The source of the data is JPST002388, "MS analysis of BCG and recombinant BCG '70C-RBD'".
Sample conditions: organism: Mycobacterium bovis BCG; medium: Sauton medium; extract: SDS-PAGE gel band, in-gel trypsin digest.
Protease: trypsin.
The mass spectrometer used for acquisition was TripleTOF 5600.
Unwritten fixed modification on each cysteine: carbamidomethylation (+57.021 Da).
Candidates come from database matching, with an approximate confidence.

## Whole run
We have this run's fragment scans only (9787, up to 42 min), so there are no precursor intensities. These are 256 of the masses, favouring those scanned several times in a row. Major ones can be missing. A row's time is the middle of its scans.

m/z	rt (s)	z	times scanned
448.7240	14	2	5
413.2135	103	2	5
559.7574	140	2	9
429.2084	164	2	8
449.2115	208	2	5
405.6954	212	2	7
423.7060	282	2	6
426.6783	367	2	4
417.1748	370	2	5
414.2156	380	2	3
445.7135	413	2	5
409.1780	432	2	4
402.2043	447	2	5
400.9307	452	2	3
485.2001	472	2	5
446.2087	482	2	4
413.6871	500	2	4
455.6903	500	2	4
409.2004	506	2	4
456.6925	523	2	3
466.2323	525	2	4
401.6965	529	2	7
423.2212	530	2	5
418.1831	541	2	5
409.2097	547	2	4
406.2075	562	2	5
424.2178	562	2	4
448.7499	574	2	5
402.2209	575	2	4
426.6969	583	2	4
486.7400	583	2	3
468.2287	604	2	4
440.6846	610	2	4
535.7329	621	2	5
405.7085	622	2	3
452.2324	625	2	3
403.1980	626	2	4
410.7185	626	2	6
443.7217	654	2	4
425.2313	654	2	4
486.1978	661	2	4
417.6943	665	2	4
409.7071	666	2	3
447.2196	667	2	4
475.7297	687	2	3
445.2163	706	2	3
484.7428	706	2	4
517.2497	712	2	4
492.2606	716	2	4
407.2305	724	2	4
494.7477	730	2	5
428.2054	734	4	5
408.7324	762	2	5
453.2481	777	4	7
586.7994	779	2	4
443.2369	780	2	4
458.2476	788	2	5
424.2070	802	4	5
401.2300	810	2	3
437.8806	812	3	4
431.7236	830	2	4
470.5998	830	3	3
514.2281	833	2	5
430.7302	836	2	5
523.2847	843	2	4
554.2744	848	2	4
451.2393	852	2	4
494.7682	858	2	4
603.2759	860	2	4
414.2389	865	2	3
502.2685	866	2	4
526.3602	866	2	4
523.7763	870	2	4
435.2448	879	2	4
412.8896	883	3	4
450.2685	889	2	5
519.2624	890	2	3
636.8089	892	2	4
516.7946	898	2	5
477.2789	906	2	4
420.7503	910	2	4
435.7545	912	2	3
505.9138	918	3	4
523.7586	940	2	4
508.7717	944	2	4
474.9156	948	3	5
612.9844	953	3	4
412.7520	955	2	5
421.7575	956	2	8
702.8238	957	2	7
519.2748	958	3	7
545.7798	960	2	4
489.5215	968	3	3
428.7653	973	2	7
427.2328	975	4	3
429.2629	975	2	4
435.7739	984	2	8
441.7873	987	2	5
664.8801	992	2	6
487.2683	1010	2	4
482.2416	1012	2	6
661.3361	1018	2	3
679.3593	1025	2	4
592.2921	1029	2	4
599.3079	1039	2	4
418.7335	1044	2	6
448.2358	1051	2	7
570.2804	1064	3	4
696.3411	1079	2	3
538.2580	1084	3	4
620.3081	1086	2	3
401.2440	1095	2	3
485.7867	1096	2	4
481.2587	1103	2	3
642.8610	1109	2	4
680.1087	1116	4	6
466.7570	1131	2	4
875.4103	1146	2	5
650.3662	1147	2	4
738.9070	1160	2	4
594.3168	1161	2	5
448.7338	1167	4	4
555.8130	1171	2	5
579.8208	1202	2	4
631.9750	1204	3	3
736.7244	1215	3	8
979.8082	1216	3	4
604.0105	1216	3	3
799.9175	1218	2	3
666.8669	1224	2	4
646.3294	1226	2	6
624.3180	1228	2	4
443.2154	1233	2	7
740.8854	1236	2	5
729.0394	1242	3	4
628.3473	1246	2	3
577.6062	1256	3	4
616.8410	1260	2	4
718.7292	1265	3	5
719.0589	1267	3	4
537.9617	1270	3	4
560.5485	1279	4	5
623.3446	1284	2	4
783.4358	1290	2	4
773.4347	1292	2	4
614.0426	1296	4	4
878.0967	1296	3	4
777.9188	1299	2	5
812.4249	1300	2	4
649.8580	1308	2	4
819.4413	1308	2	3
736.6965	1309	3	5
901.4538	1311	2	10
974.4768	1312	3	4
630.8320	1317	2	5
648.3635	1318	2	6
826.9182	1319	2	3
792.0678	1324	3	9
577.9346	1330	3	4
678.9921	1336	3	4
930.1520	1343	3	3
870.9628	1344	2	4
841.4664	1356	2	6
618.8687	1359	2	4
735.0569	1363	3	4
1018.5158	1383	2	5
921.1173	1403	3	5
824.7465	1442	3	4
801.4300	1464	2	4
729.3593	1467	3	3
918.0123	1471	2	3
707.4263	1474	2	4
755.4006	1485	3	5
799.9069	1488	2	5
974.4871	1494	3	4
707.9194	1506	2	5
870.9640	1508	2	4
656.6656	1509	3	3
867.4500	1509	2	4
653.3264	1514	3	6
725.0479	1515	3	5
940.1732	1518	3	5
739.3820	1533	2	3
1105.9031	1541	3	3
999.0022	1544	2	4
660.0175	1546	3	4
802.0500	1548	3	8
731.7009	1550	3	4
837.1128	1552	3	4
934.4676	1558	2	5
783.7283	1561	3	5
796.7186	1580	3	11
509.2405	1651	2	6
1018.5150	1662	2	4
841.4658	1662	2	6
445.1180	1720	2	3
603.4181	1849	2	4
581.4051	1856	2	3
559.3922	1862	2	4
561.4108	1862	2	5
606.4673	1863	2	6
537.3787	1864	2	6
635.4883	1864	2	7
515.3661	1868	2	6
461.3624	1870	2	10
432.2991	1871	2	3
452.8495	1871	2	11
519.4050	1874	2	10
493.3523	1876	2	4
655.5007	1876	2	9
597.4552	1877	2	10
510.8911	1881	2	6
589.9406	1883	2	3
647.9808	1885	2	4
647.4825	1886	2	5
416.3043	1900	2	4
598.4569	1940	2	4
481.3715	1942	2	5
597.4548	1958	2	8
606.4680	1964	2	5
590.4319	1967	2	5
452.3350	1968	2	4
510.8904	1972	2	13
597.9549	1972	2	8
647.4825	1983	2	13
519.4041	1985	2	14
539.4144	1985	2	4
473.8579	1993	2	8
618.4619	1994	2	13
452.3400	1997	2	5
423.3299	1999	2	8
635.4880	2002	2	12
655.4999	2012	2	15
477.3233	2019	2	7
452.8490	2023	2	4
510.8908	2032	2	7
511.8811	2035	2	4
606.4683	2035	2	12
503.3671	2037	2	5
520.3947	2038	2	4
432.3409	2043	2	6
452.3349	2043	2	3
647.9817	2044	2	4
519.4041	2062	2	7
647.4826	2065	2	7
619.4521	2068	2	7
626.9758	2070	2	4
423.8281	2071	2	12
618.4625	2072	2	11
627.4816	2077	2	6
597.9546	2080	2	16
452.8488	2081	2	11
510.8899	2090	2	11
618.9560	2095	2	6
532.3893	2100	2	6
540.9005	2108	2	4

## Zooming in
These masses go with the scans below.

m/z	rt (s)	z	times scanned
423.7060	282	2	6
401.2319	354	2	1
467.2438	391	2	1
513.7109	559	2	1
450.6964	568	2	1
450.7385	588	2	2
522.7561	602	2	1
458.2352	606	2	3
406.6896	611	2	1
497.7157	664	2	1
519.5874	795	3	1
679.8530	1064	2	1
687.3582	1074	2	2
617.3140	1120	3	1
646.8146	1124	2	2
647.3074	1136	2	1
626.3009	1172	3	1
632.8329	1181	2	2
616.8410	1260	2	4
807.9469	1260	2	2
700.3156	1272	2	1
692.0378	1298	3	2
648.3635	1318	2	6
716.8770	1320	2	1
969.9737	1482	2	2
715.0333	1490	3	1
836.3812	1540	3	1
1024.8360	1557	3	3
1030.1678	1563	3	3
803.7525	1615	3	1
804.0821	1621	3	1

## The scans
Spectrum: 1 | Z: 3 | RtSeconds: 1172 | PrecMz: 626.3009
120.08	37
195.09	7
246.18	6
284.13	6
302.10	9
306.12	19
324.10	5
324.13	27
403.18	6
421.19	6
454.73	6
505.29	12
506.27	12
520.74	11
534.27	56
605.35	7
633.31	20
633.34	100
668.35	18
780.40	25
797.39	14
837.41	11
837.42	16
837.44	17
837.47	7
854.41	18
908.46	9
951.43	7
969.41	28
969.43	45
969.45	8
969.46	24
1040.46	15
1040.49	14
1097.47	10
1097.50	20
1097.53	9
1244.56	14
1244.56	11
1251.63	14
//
Explained peaks: y2 +VK = 246.18, y4 +CV = 505.29, y5 +Y = 668.35, y6 +E = 797.39, y7 +G = 854.41, y8 +N(+0.98) = 969.43, y9 +A = 1040.46, y9++ = 520.74, y10 +G = 1097.50, y11 +F = 1244.56, b2 +HG = 195.09, b3 +E = 324.13, b4 +P = 421.19, b5 +I = 534.27, b6 +V = 633.34, b7 +F = 780.40, b8 +G = 837.42, b9 +A = 908.46, b9++ = 454.73, y8-H2O = 951.43, b3-H2O = 306.12, b4-H2O = 403.18, a5 = 506.27, internal GEP = 284.13, internal N(+0.98)GE = 302.10, internal YC = 324.10, immonium F = 120.08
Assignment: HGEPIVFGAN(+0.98)GEYCVVK (near certain, 99%)

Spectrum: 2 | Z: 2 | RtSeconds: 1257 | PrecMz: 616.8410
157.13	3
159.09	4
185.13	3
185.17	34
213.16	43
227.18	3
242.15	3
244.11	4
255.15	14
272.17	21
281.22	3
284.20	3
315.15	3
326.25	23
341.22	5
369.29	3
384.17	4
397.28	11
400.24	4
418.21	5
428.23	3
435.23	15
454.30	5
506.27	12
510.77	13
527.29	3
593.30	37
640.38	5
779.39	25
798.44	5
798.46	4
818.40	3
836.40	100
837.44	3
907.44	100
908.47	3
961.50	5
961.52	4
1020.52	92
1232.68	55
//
Explained peaks: y2 +PR = 272.17, y3 +Y = 435.23, y4 +A = 506.27, y5 +S = 593.30, y6 +W = 779.39, y7 +G = 836.40, y8 +A = 907.44, y9 +I = 1020.52, y9++ = 510.77, b2 +VI = 213.16, b3 +I = 326.25, b4 +A = 397.28, b5 +G = 454.30, b6 +W = 640.38, b8 +SA = 798.46, b9 +Y = 961.52, y2-NH3 = 255.15, y3-NH3 = 418.21, y7-H2O = 818.40, a2 = 185.17, a4 = 369.29, prec = 1232.68, internal IA-CO = 157.13, internal IA = 185.13, internal II = 227.18, internal IAG = 242.15, internal GW = 244.11, internal AGW = 315.15, internal IAGW = 428.23, immonium W = 159.09
Assignment: VIIAGWSAYPR (near certain, 99%)

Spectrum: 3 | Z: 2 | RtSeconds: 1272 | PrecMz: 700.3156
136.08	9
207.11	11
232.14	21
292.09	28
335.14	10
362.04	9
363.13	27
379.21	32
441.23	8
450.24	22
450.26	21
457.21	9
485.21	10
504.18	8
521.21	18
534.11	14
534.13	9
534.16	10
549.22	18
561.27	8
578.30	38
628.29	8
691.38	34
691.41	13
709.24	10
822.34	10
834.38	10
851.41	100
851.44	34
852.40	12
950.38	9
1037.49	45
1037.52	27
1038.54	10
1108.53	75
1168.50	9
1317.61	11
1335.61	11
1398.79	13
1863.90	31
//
Explained peaks: y2 +GR = 232.14, y3 +F = 379.21, y4 +A = 450.24, y5 +Q = 578.30, y6 +I = 691.38, y7 +C = 851.41, y8 +W = 1037.49, y9 +A = 1108.53, y10++ +M(+15.99) = 628.29, b3 +SGM(+15.99) = 292.09, b4 +A = 363.13, b5 +W = 549.22, b6 +C = 709.24, b7 +I = 822.34, b8 +Q = 950.38, b10 +AF = 1168.50, y5-NH3 = 561.27, y7-NH3 = 834.38, b5-CH4SO = 485.21, a4 = 335.14, a5 = 521.21, y7 isotope = 852.40
Assignment: SGM(+15.99)AWCIQAFGR (near certain, 99%)

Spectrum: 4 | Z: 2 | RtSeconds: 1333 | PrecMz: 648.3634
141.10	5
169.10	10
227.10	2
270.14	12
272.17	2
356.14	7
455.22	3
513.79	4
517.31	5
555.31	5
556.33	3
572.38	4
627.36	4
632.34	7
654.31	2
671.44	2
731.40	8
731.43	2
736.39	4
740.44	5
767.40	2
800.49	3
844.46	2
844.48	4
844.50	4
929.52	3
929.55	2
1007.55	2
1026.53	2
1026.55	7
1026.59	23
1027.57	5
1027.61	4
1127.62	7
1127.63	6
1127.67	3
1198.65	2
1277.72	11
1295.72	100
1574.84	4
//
Explained peaks: y5 = 572.38, y6 +V = 671.44, y7 +E = 800.49, y8 +E = 929.52, y9 +P = 1026.59, y9++ = 513.79, y10 +T = 1127.63, y11 +A = 1198.65, b2 +PA = 169.10, b3 +T = 270.14, y10-H2O++ = 555.31, a2 = 141.10, prec = 1295.72, internal PEE = 356.14, internal PEEV = 455.22, internal PEEVAQ = 654.31, y9 isotope = 1027.61
Assignment: PATPEEVAQLLK (very likely, 90%)

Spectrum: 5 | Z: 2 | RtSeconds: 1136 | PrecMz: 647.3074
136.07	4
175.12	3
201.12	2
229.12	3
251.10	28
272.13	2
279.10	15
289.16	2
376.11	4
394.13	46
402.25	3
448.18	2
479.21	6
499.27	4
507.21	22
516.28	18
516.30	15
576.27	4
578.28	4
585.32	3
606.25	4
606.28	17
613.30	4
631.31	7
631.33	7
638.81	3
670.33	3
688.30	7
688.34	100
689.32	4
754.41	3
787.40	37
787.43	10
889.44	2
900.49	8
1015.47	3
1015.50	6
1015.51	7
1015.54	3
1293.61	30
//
Explained peaks: y1 +R = 175.12, y3 +GG = 289.16, y4 +L = 402.25, y5 +N = 516.28, y6 +N(+0.98) = 631.31, y7 +G = 688.34, y8 +V = 787.40, y9 +L = 900.49, y10 +D = 1015.51, b2 +DY = 279.10, b3 +D = 394.13, b4 +L = 507.21, b5 +V = 606.28, y3-NH3 = 272.13, y5-NH3 = 499.27, b3-H2O = 376.11, a2 = 251.10, a4 = 479.21, a5 = 578.28, prec-NH3++ = 638.81, prec = 1293.61, internal DL-CO = 201.12, internal DL = 229.12, immonium Y = 136.07
Assignment: DYDLVGN(+0.98)NLGGR (near certain, 98%)

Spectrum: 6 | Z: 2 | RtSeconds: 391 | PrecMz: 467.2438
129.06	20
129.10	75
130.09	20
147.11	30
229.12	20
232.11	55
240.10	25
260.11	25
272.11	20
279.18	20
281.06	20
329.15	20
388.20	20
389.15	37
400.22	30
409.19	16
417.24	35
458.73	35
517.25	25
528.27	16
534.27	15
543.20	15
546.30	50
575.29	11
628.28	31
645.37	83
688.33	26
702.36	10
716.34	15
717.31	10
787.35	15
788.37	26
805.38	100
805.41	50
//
Explained peaks: y1 +K = 147.11, y4 +QAA = 417.24, y5 +E = 546.30, y6 +V = 645.37, y7 +C = 805.38, b3 +KCV = 388.20, b4 +E = 517.25, b6 +QA = 716.34, b7 +A = 787.35, y1-H2O = 129.10, y4-NH3 = 400.22, y5-H2O = 528.27, y7-NH3 = 788.37, b2-NH3 = 272.11, b5-NH3 = 628.28, prec-NH3++ = 458.73, internal VE = 229.12, internal CV-CO = 232.11, internal CV = 260.11, internal EQA = 329.15, internal CVE = 389.15
Assignment: KCVEQAAK (near certain, 99%)

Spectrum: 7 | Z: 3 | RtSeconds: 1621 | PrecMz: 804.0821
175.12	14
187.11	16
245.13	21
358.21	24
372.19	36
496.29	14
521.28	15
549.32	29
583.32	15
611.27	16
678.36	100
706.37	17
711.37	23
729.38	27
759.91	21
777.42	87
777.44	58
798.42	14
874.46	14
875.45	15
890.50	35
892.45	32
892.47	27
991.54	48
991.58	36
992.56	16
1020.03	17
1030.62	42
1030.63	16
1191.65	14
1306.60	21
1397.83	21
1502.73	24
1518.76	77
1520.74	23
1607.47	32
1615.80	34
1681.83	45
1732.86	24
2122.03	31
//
Explained peaks: y1 +R = 175.12, y4 +NFL = 549.32, y5 +E = 678.36, y6 +V = 777.42, y7 +L = 890.50, y8 +T = 991.54, y8++ = 496.29, y10 +SL = 1191.65, y12++ +DN(+0.98) = 711.37, y13 +P = 1518.76, y13++ = 759.91, y14 +Y = 1681.83, y17++ +PFL = 1020.03, b2 +SV = 187.11, b4 +GQ = 372.19, b7 +PFL = 729.38, b8 +Y = 892.45, b12 = 1306.60, b14 +LT = 1520.74, b16 +LV = 1732.86, b8-H2O = 874.46, b8-NH3 = 875.45, b14-H2O = 1502.73, b15-H2O = 1615.80, prec-NH3+++ = 798.42, internal PF = 245.13, internal PFL = 358.21, internal PFLY = 521.28, y8 isotope = 992.56
Assignment: SVGQPFLYPDN(+0.98)SLTLVENFLR (very likely, 90%)

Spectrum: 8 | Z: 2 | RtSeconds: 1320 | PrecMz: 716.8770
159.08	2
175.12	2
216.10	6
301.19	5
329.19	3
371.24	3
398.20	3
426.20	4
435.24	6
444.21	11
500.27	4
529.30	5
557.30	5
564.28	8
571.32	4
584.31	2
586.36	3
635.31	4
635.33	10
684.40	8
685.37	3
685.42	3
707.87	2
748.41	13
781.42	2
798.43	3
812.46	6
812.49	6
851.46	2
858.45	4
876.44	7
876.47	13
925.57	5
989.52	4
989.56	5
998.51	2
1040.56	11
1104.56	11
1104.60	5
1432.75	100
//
Explained peaks: y1 +R = 175.12, y3 +LM(+15.99) = 435.24, y4 +E = 564.28, y5 +A = 635.33, y6 +L = 748.41, y7 +Q = 876.47, y8 +I = 989.56, y9 +D = 1104.56, b2 +TG = 159.08, b3 +G = 216.10, b4 +L = 329.19, b5 +D = 444.21, b6 +I = 557.30, b7 +Q = 685.37, b8 +L = 798.43, b10 +AE = 998.51, y3-CH4SO = 371.24, y5-CH4SO = 571.32, y6-CH4SO = 684.40, y7-CH4SO = 812.46, y7-H2O = 858.45, b5-H2O = 426.20, b8-NH3 = 781.42, b9-H2O = 851.46, a4 = 301.19, a6 = 529.30, prec-H2O++ = 707.87, prec = 1432.75
Assignment: TGGLDIQLAELM(+15.99)R (near certain, 99%)

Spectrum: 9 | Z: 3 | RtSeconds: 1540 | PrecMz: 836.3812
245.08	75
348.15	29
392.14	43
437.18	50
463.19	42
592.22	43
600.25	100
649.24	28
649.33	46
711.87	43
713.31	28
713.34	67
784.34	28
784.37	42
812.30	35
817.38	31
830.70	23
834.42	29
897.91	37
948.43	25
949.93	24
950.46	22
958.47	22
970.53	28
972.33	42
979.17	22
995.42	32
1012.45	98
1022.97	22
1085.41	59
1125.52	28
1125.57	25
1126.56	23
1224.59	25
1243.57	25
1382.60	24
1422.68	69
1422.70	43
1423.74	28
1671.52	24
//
Explained peaks: y3 +M(+15.99)DR = 437.18, y4 +Y = 600.25, y5 +L = 713.34, y6 +A = 784.37, y8 +NN = 1012.45, y9 +L = 1125.52, y10 +V = 1224.59, y12 +PT = 1422.70, y12++ = 711.87, y16++ = 958.47, y17++ +E = 1022.97, b2 +DE = 245.08, b3 +F = 392.14, b4 +A = 463.19, b5 +E = 592.22, b6 +G = 649.24, b7 +Y = 812.30, b8 +C = 972.33, b9 +L = 1085.41, b12 +PTV = 1382.60, y5-CH4SO = 649.33, y5-H2O++ = 348.15, y7-CH4SO = 834.42, y8-NH3 = 995.42, y16-NH3++ = 949.93, prec-NH3+++ = 830.70
Assignment: DEFAEGYCLPTVLNNALYM(+15.99)DR (near certain, 99%)

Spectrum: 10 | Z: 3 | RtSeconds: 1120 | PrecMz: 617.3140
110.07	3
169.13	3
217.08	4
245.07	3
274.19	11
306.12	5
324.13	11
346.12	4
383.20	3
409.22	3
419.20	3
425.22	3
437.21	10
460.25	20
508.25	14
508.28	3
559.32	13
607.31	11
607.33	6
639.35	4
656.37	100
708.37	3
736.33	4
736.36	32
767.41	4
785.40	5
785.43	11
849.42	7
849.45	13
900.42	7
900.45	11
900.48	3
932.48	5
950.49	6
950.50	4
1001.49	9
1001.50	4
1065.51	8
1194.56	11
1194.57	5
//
Explained peaks: y2 +VR = 274.19, y4 +GE = 460.25, y5 +V = 559.32, y6 +P = 656.37, y7 +E = 785.43, y8 +D = 900.45, y9 +T = 1001.49, b3 +ADH = 324.13, b4 +L = 437.21, b5 +A = 508.25, b6 +V = 607.31, b7 +E = 736.36, b8 +I = 849.45, b8++ = 425.22, b9 +T = 950.49, b10 +D = 1065.51, b11 +E = 1194.56, y6-NH3 = 639.35, y7-H2O = 767.41, b3-H2O = 306.12, b4-H2O = 419.20, b9-H2O = 932.48, a4 = 409.22, a7 = 708.37, internal TD = 217.08, internal DE = 245.07, internal TDE = 346.12, immonium H = 110.07
Assignment: ADHLAVEITDEPVGEVR (near certain, 99%)

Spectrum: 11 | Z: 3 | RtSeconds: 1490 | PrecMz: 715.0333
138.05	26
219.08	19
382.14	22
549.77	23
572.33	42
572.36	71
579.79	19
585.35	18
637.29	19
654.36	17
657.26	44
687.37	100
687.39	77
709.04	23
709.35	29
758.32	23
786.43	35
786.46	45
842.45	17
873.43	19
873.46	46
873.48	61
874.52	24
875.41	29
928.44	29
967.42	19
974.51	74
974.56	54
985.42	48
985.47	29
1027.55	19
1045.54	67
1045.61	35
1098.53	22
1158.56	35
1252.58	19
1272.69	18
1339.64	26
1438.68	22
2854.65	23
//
Explained peaks: y5 = 572.36, y6 +D = 687.39, y7 +V = 786.46, y8 +S = 873.48, y9 +T = 974.51, y10 +A = 1045.54, y13 +GGL = 1272.69, b2 +AM(+15.99) = 219.08, b3 +Y = 382.14, b6 +AGF = 657.26, b7 +T = 758.32, b9 +LG = 928.44, b10 +G = 985.42, b11 +L = 1098.53, y10-H2O = 1027.55, b10-H2O = 967.42, b13-H2O = 1252.58, b14-H2O = 1339.64, b15-H2O = 1438.68, prec-H2O+++ = 709.04, prec-NH3+++ = 709.35
Assignment: AM(+15.99)YAGFTLGGLATSVDGQVLR (near certain, 99%)

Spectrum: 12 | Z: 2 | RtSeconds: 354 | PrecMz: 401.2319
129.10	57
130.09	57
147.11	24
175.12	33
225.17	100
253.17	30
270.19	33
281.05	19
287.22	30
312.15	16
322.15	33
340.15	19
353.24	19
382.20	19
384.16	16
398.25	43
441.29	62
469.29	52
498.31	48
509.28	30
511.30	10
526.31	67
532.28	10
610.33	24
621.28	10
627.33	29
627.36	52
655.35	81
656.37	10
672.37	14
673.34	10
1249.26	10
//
Explained peaks: y1 +K = 147.11, y5 = 532.28, b2 +RI = 270.19, b3 +Q = 398.25, b4 +A = 469.29, b5 +G = 526.31, b6 +E = 655.35, y1-H2O = 129.10, y1-NH3 = 130.09, b2-NH3 = 253.17, a4 = 441.29, a5 = 498.31, a6 = 627.36
Assignment: RIQAGEK (near certain, 98%)

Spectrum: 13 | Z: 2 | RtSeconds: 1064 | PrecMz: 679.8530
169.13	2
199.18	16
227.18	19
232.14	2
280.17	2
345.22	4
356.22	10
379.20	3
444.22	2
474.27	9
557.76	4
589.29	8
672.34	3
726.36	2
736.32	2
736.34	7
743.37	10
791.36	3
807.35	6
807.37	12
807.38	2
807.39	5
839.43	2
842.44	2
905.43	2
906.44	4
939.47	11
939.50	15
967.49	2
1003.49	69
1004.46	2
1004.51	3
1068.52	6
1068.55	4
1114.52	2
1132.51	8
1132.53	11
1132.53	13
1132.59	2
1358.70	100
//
Explained peaks: y3 +GLR = 345.22, y4 +E = 474.27, y5 +D = 589.29, y6 +M(+15.99) = 736.34, y7 +A = 807.37, y8 +V = 906.44, y9 +P = 1003.49, y10 +Q(+0.98) = 1132.53, b2 +LI = 227.18, b3 +Q(+0.98) = 356.22, y6-CH4SO = 672.34, y7-CH4SO = 743.37, y8-CH4SO = 842.44, y9-CH4SO = 939.50, y10-CH4SO = 1068.52, y10-H2O = 1114.52, y10-H2O++ = 557.76, a2 = 199.18, prec = 1358.70
Assignment: LIQ(+0.98)PVAM(+15.99)DEGLR (near certain, 99%)

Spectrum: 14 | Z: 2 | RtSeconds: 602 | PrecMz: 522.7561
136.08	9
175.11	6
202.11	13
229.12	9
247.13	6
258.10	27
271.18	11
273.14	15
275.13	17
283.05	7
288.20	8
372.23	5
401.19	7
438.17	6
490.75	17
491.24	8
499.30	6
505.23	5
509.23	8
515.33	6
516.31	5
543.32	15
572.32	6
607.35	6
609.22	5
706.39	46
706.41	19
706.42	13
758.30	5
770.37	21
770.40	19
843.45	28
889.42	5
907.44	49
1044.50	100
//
Explained peaks: y2 +LR = 288.20, y5 +AM(+15.99)T = 607.35, y6 +Y = 770.37, y7 +H = 907.44, b2 +HH = 275.13, b4 +YA = 509.23, y2-NH3 = 271.18, y3-NH3 = 372.23, y5-CH4SO = 543.32, y6-CH4SO = 706.39, y7-CH4SO = 843.45, y7-H2O = 889.42, a2 = 247.13, prec-CH4SO++ = 490.75, prec = 1044.50
Assignment: HHYAM(+15.99)TLR (near certain, 99%)

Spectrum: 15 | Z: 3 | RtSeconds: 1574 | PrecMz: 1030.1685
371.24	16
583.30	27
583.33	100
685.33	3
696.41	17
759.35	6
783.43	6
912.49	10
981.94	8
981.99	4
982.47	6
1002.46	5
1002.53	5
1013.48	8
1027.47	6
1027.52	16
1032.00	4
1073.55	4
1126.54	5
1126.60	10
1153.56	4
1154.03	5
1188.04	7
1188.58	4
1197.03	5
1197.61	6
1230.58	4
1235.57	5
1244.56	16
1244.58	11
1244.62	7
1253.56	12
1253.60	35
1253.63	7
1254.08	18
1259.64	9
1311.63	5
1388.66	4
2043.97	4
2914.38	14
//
Explained peaks: y3 +PVR = 371.24, y5 +PD = 583.33, y6 +I = 696.41, y7 +S = 783.43, y8 +E = 912.49, y9 +D = 1027.52, y10 +V = 1126.60, y11 +A = 1197.61, y12 +N = 1311.63, b7 = 685.33, b9 +W(+31.99)V = 1002.46, b10 +A = 1073.55, b12 +SV = 1259.64, b13 +E = 1388.66, b14++ +E = 759.35, b18++ = 981.94, b21++ +VDE = 1153.56, b22++ +S = 1197.03, b23++ +I = 1253.60, b27 = 2914.38, b19-H2O = 2043.97, b22-H2O++ = 1188.04, b23-H2O++ = 1244.58
Assignment: ALEGDAKW(+31.99)VASVEELM(+15.99)NAVDESIPDPVR (very likely, 85%); else anything else (long shot, 15%)

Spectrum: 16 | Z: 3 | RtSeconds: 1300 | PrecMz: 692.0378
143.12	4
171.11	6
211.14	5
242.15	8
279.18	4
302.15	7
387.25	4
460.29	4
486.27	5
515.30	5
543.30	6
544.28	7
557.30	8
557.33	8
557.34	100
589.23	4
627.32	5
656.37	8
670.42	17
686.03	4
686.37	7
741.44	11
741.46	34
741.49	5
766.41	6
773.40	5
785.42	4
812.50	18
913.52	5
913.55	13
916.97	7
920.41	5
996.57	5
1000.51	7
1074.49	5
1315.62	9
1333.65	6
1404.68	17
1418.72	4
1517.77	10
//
Explained peaks: y4 = 460.29, y5 +P = 557.34, y6 +I = 670.42, y7 +A = 741.46, y8 +A = 812.50, y9 +T = 913.55, y13 = 1418.72, y14++ +I = 766.41, y17++ +PGF = 916.97, b2 +AV = 171.11, b3 +A = 242.15, b6 +PGF = 543.30, b7 +I = 656.37, b8 +E = 785.42, b13 = 1333.65, b14 +A = 1404.68, b15 +I = 1517.77, y10-CH4SO = 996.57, b13-H2O = 1315.62, a2 = 143.12, a6 = 515.30, prec-H2O+++ = 686.03, prec-NH3+++ = 686.37, internal IP = 211.14, internal PGF = 302.15, internal PGFIE = 544.28
Assignment: AVAPGFIETQM(+15.99)TAAIPLATR (near certain, 99%)

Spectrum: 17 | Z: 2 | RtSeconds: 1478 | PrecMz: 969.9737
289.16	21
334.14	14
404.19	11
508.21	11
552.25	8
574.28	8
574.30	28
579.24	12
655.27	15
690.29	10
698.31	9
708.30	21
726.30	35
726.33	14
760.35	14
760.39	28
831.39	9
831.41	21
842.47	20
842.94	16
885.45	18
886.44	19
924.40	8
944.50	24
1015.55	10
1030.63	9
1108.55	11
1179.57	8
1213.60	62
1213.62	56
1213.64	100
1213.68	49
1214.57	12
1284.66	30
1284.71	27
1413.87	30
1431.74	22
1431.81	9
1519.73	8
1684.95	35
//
Explained peaks: y2 +NR = 289.16, y3 +D = 404.19, y5 +GL = 574.30, y6 +W = 760.39, y7 +A = 831.41, y8 +L = 944.50, y9 +A = 1015.55, y11 +PT = 1213.64, y12 +A = 1284.66, y13 +F = 1431.74, b3 +FAD = 334.14, b5 +SS = 508.21, b6 +F = 655.27, b7 +A = 726.30, b9 +PT = 924.40, b11 +AL = 1108.55, b12 +A = 1179.57, b7-H2O = 708.30, a7 = 698.31
Assignment: FADSSFAPTALAWGLDNR (near certain, 99%)

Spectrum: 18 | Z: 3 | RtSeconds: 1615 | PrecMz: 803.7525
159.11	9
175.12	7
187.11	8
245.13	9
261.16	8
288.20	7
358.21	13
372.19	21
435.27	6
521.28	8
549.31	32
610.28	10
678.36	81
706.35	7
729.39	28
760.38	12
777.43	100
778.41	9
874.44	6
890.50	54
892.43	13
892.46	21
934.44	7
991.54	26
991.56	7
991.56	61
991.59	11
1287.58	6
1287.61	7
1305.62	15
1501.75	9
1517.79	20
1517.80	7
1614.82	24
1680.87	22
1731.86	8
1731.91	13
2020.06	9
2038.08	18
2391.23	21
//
Against scan 7, this peptide measures about 0.99 Da lighter. The peaks in common include that scan's b7, b8, y1, y4, y5, y6, y7 and y8. Shifted by that mass: that scan's b12 to 1305.62, y13 to 1517.79, y14 to 1680.87.
Explained peaks: y1 +R = 175.12, y2 +L = 288.20, y3 +F = 435.27, y4 +N = 549.31, y5 +E = 678.36, y6 +V = 777.43, y7 +L = 890.50, y8 +T = 991.56, y13 = 1517.79, y14 +Y = 1680.87, y17 +PFL = 2038.08, b2 +SV = 187.11, b4 +GQ = 372.19, b7 +PFL = 729.39, b8 +Y = 892.46, b12 = 1305.62, b16 = 1731.91, y17-H2O = 2020.06, b8-H2O = 874.44, b12-H2O = 1287.61, b14-H2O = 1501.75, b15-H2O = 1614.82, a2 = 159.11, internal PF = 245.13, internal FL = 261.16, internal PFL = 358.21, internal PFLY = 521.28
Assignment: SVGQPFLYPDNSLTLVENFLR (near certain, 99%)

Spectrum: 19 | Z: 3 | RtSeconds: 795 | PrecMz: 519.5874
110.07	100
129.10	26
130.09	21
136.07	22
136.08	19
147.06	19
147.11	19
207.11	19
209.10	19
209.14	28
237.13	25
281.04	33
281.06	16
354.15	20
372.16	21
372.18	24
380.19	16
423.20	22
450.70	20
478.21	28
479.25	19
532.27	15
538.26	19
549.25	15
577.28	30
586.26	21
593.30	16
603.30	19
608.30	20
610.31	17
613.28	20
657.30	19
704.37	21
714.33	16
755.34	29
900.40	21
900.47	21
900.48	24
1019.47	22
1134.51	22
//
Explained peaks: y1 +K = 147.11, y8 = 900.47, y11++ +VDA = 593.30, b3 +YAH = 372.16, b5 +VD = 586.26, b6 +A = 657.30, b10 = 1019.47, b11 +D = 1134.51, y1-H2O = 129.10, y1-NH3 = 130.09, b3-H2O = 354.15, a2 = 207.11, internal AHVD = 423.20, internal PGHAD = 478.21, immonium H = 110.07
Assignment: YAHVDAPGHADYIK (likely, 80%); else anything else (long shot, 20%)

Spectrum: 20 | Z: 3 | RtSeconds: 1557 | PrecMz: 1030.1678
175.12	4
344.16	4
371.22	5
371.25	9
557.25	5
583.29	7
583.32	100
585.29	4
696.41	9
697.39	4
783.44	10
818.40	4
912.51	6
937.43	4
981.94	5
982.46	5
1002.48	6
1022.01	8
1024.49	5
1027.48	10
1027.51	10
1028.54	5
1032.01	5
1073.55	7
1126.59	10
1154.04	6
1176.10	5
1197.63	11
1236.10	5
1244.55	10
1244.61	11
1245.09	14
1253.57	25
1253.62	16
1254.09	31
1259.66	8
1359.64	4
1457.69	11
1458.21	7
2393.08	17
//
Explained peaks: y1 +R = 175.12, y3 +PV = 371.25, y5 +PD = 583.32, y6 +I = 696.41, y7 +S = 783.44, y8 +E = 912.51, y9 +D = 1027.51, y10 +V = 1126.59, y11 +A = 1197.63, b6 = 557.25, b9 +KW(+31.99)V = 1002.48, b10 +A = 1073.55, b12 +SV = 1259.66, b18++ = 981.94, b22 = 2393.08, b23++ +I = 1253.57, b25++ +PD = 1359.64, b27++ +PV = 1457.69, b17-H2O++ = 937.43, b23-H2O++ = 1244.61, b23-NH3++ = 1245.09, prec-NH3+++ = 1024.49, b23++ isotope = 1254.09
Assignment: ALEGDAKW(+31.99)VASVEELM(+15.99)NAVDESIPDPVR (toss-up, 40%); else anything else (toss-up, 60%)

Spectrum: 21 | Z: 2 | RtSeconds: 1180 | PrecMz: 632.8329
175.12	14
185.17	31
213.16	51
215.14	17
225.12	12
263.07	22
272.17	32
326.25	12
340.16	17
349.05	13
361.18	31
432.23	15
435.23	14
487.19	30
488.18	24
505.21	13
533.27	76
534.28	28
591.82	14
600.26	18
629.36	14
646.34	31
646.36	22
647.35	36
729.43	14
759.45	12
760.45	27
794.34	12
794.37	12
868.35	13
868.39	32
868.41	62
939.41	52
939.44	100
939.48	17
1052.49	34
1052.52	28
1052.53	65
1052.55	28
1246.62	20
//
Against scan 2, this peptide measures about 31.98 Da heavier. Shared peaks include that scan's b2, b3, y2 and y3. Shifted by that mass: that scan's y8 to 939.44, y9 to 1052.52.
Explained peaks: y1 +R = 175.12, y2 +P = 272.17, y3 +Y = 435.23, y8 = 939.44, y9 +I = 1052.52, b2 +VI = 213.16, b3 +I = 326.25, y6-NH3 = 794.34, a2 = 185.17
Assignment: VIIAGW(+31.99)SAYPR (very likely, 85%); else anything else (long shot, 15%)

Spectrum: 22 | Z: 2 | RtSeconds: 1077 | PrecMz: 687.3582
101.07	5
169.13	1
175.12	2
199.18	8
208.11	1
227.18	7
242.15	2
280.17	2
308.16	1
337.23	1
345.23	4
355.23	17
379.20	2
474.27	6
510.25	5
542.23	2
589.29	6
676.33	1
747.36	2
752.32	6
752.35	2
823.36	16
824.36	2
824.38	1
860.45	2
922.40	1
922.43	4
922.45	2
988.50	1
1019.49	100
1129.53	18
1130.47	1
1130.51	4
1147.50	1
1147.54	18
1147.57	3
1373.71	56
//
Relative to scan 13, the neutral mass is about 15.01 Da heavier. The peaks in common include that scan's b2, y3, y4 and y5. Shifted by that mass: scan 13's y10 to 1147.54.
Explained peaks: y1 +R = 175.12, y3 +GL = 345.23, y4 +E = 474.27, y5 +D = 589.29, y6 +M(+31.99) = 752.32, y7 +A = 823.36, y8 +V = 922.43, y9 +P = 1019.49, y9++ = 510.25, y10 +Q = 1147.54, b2 +LI = 227.18, b3 +Q = 355.23, y10-H2O = 1129.53, y10-NH3 = 1130.51, b3-H2O = 337.23, a2 = 199.18, prec = 1373.71, internal IQ = 242.15, immonium Q = 101.07, y7 isotope = 824.36, y7 isotope = 824.38
Assignment: LIQPVAM(+31.99)DEGLR (very likely, 90%)

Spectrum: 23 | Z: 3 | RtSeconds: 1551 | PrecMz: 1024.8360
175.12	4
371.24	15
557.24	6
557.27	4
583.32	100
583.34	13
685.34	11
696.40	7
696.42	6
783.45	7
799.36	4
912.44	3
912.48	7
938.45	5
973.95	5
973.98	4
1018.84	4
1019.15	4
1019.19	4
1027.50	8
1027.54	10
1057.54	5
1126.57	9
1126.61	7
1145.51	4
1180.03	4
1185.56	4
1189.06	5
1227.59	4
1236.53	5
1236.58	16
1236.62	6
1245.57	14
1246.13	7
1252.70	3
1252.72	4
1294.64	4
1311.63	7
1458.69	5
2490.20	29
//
Relative to scan 15, the neutral mass is about 16.00 Da lighter. Recurring here: that scan's b7, y3, y5, y6, y7, y8, y9 and y12. Moved by the same mass, divided by the ion's charge: scan 15's b10 to 1057.54, b18++ to 973.95, b22++ to 1189.06, b23++ to 1245.57.
Explained peaks: y1 +R = 175.12, y3 +PV = 371.24, y5 +PD = 583.32, y6 +I = 696.40, y7 +S = 783.45, y8 +E = 912.48, y9 +D = 1027.50, y10 +V = 1126.57, y12 +NA = 1311.63, y13 +M(+15.99) = 1458.69, b6 = 557.27, b7 +K = 685.34, b10 +W(+15.99)VA = 1057.54, b17++ = 938.45, b18++ +A = 973.95, b21++ +VDE = 1145.51, b22++ +S = 1189.06, b23 +I = 2490.20, b23++ = 1245.57, y12-NH3 = 1294.64, y21-H2O++ = 1185.56, b22-H2O++ = 1180.03, b23-H2O++ = 1236.58, prec-H2O+++ = 1018.84, prec-NH3+++ = 1019.15
Assignment: ALEGDAKW(+15.99)VASVEELM(+15.99)NAVDESIPDPVR (likely, 70%); else anything else (long shot, 30%)

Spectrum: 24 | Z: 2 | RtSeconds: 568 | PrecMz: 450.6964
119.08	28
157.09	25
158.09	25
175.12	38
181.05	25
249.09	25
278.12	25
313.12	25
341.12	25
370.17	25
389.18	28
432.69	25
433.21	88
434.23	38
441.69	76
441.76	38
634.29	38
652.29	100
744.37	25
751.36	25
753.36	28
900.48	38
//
Explained peaks: none made
Assignment: no reliable match

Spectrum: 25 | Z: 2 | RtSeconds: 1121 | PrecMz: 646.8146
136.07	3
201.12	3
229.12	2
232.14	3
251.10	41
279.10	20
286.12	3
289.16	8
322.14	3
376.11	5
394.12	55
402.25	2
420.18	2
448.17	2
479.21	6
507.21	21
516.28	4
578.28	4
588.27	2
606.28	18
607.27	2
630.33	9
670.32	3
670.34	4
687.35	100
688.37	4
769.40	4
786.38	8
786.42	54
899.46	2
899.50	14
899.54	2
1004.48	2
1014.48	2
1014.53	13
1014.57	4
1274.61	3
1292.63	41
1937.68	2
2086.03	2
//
Against scan 5, this peptide measures about 0.99 Da lighter. Recurring here: scan 5's b2, b3, b4, b5, y3, y4 and y5. Shifted by that mass: scan 5's y6 to 630.33, y7 to 687.35, y8 to 786.42, y9 to 899.50, y10 to 1014.53.
Explained peaks: y2 +GR = 232.14, y3 +G = 289.16, y4 +L = 402.25, y5 +N = 516.28, y6 +N = 630.33, y7 +G = 687.35, y8 +V = 786.42, y9 +L = 899.50, y10 +D = 1014.53, b2 +DY = 279.10, b3 +D = 394.12, b4 +L = 507.21, b5 +V = 606.28, b9 = 1004.48, y7-NH3 = 670.32, y8-NH3 = 769.40, b3-H2O = 376.11, b5-H2O = 588.27, a2 = 251.10, a4 = 479.21, a5 = 578.28, prec = 1292.63, internal DL-CO = 201.12, internal DL = 229.12, internal GNN = 286.12, immonium Y = 136.07
Assignment: DYDLVGNNLGGR (near certain, 99%)

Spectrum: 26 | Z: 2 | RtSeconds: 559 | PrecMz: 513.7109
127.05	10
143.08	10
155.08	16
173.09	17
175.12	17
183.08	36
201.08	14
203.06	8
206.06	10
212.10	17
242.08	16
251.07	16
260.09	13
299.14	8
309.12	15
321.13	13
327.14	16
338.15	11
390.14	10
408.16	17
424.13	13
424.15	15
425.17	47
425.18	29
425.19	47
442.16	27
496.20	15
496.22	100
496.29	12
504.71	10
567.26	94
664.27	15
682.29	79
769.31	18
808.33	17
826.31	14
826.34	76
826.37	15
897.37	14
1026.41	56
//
Explained peaks: y1 +R = 175.12, y2 +M(+31.99) = 338.15, y3 +S = 425.18, y4 +A = 496.22, y5 +A = 567.26, y6 +D = 682.29, y7 +S = 769.31, y8 +G = 826.34, y9 +A = 897.37, y2-NH3 = 321.13, y3-NH3 = 408.16, y6-H2O = 664.27, y8-H2O = 808.33, b2-H2O = 183.08, b4-H2O = 327.14, b5-H2O = 442.16, a2 = 173.09, prec-H2O++ = 504.71, prec = 1026.41, internal AA = 143.08, internal GSD-H2O = 242.08, internal SM(+31.99) = 251.07, internal GSD = 260.09
Assignment: EAGSDAASM(+31.99)R (very likely, 90%)

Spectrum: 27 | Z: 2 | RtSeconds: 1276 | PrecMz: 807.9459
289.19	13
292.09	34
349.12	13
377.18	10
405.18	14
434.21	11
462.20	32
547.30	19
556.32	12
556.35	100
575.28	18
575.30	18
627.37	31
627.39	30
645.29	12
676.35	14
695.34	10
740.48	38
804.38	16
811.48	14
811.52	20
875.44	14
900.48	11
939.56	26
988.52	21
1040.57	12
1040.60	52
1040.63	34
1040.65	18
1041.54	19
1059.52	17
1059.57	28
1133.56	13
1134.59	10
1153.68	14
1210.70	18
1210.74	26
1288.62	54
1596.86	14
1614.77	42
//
Explained peaks: y3 +AAK = 289.19, y6 +PGL = 556.35, y7 +A = 627.39, y8 +L = 740.48, y9 +A = 811.52, y10 +Q = 939.56, y11 +T = 1040.60, y12 +I = 1153.68, y13 +G = 1210.70, b3 +AGM(+31.99) = 292.09, b4 +I = 405.18, b5 +G = 462.20, b6 +I = 575.28, b7 +T = 676.35, b8 +Q = 804.38, b9 +A = 875.44, b10 +L = 988.52, b11 +A = 1059.57, b11-H2O = 1041.54, a4 = 377.18, a5 = 434.21, a6 = 547.30
Assignment: AGM(+31.99)IGITQALAPGLAAK (very likely, 85%); else anything else (long shot, 15%)

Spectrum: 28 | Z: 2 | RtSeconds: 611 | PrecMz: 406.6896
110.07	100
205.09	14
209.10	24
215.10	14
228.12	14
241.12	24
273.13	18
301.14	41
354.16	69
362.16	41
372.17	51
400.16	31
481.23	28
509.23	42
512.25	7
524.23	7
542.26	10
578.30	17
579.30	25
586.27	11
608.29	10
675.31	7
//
Explained peaks: y2 +DA = 205.09, y5 +AHV = 512.25, y6 +Y = 675.31, b2 +HY = 301.14, b3 +A = 372.17, b4 +H = 509.23, b5 +V = 608.29, b6++ +D = 362.16, b3-H2O = 354.16, a2 = 273.13, a4 = 481.23, internal AH = 209.10, internal VD = 215.10, immonium H = 110.07
Assignment: HYAHVDA (near certain, 99%)

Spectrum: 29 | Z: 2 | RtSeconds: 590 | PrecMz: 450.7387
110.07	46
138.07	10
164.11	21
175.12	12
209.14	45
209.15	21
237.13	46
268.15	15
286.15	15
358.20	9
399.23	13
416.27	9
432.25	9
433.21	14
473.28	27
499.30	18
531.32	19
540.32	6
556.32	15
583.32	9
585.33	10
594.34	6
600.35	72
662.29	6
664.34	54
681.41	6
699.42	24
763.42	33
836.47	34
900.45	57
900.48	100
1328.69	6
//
Explained peaks: y1 +R = 175.12, y3 +LQ = 416.27, y5 +TM(+15.99) = 664.34, y6 +V = 763.42, b2 +HV = 237.13, y2-NH3 = 286.15, y3-NH3 = 399.23, y4-CH4SO = 499.30, y5-CH4SO = 600.35, y6-CH4SO = 699.42, a2 = 209.14, prec = 900.48, immonium H = 110.07
Assignment: HVTM(+15.99)LQR (near certain, 99%)

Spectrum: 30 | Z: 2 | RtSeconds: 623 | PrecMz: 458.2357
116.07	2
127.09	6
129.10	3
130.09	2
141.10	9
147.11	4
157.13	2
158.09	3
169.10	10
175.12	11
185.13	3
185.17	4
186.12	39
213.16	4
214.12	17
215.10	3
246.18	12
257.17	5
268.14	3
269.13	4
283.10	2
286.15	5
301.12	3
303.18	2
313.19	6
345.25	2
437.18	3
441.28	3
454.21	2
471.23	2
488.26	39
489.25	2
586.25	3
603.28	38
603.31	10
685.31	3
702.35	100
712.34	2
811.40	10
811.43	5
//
Explained peaks: y1 +R = 175.12, y2 +Q = 303.18, y4 +GQ = 488.26, y5 +D = 603.28, y6 +V = 702.35, b2 +NV = 214.12, b3 +V = 313.19, y1-NH3 = 158.09, y2-NH3 = 286.15, y4-NH3 = 471.23, y5-NH3 = 586.25, a2 = 186.12, internal VD = 215.10, internal DGQ = 301.12, y4 isotope = 489.25
Assignment: NVVDGQQR (near certain, 99%)

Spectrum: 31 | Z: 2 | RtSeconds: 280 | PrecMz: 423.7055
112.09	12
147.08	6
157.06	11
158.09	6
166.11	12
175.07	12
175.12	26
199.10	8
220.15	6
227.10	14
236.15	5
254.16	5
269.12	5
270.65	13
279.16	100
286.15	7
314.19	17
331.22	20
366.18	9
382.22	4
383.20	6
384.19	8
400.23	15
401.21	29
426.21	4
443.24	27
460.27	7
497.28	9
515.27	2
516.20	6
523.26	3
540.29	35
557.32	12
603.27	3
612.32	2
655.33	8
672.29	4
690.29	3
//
Explained peaks: y1 +R = 175.12, y2 +R = 331.22, y3 +E = 460.27, y4 +P = 557.32, y4++ = 279.16, b2 +SS = 175.07, b5 +DPE = 516.20, b6 +R = 672.29, y1-NH3 = 158.09, y2-NH3 = 314.19, y3-NH3 = 443.24, y4-NH3 = 540.29, y4-NH3++ = 270.65, y5-NH3 = 655.33, b2-H2O = 157.06, a2 = 147.08, internal PE = 227.10, internal ER = 286.15, internal PER = 383.20, immonium R-NH3 = 112.09
Assignment: SSDPERR (near certain, 99%)

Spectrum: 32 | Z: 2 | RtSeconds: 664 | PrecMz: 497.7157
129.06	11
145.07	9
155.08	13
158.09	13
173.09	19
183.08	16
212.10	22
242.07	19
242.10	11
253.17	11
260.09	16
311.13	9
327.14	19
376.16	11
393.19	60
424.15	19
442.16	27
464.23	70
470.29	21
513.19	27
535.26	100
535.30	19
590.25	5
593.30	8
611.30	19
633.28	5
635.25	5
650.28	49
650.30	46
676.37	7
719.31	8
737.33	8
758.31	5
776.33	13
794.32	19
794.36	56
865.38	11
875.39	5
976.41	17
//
Compared with scan 26, this peptide measures about 31.99 Da lighter. Shifted by that mass: that scan's y3 to 393.19, y4 to 464.23, y5 to 535.26, y6 to 650.28, y7 to 737.33.
Explained peaks: y3 +SMR = 393.19, y4 +A = 464.23, y5 +A = 535.26, y6 +D = 650.28, y7 +S = 737.33, y8 +G = 794.36, y9 +A = 865.38, y1-NH3 = 158.09, y3-NH3 = 376.16, y6-NH3 = 633.28, y7-H2O = 719.31, y8-H2O = 776.33, b2-H2O = 183.08, b4-H2O = 327.14, b5-H2O = 442.16, b6-H2O = 513.19, a2 = 173.09, internal GSD-H2O = 242.07, internal GSD = 260.09
Assignment: EAGSDAASMR (near certain, 99%)

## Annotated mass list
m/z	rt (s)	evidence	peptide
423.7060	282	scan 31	SSDPERR
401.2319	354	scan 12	RIQAGEK
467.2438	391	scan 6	KCVEQAAK
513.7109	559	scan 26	EAGSDAASM(+31.99)R
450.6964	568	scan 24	unknown
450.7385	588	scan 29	HVTM(+15.99)LQR
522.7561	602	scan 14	HHYAM(+15.99)TLR
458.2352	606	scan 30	NVVDGQQR
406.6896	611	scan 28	HYAHVDA
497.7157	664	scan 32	EAGSDAASMR
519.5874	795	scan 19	YAHVDAPGHADYIK (uncertain)
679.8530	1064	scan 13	LIQ(+0.98)PVAM(+15.99)DEGLR
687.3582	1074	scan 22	LIQPVAM(+31.99)DEGLR
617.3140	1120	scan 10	ADHLAVEITDEPVGEVR
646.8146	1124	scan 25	DYDLVGNNLGGR
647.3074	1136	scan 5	DYDLVGN(+0.98)NLGGR
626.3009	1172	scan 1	HGEPIVFGAN(+0.98)GEYCVVK
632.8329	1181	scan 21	VIIAGW(+31.99)SAYPR
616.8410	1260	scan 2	VIIAGWSAYPR
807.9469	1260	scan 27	AGM(+31.99)IGITQALAPGLAAK
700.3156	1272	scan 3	SGM(+15.99)AWCIQAFGR
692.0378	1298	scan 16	AVAPGFIETQM(+15.99)TAAIPLATR
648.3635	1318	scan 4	PATPEEVAQLLK
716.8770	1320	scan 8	TGGLDIQLAELM(+15.99)R
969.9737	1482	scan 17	FADSSFAPTALAWGLDNR
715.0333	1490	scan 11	AM(+15.99)YAGFTLGGLATSVDGQVLR
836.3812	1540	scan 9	DEFAEGYCLPTVLNNALYM(+15.99)DR
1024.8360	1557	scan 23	ALEGDAKW(+15.99)VASVEELM(+15.99)NAVDESIPDPVR (uncertain)
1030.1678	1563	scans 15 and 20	ALEGDAKW(+31.99)VASVEELM(+15.99)NAVDESIPDPVR
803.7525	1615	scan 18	SVGQPFLYPDNSLTLVENFLR
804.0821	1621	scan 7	SVGQPFLYPDN(+0.98)SLTLVENFLR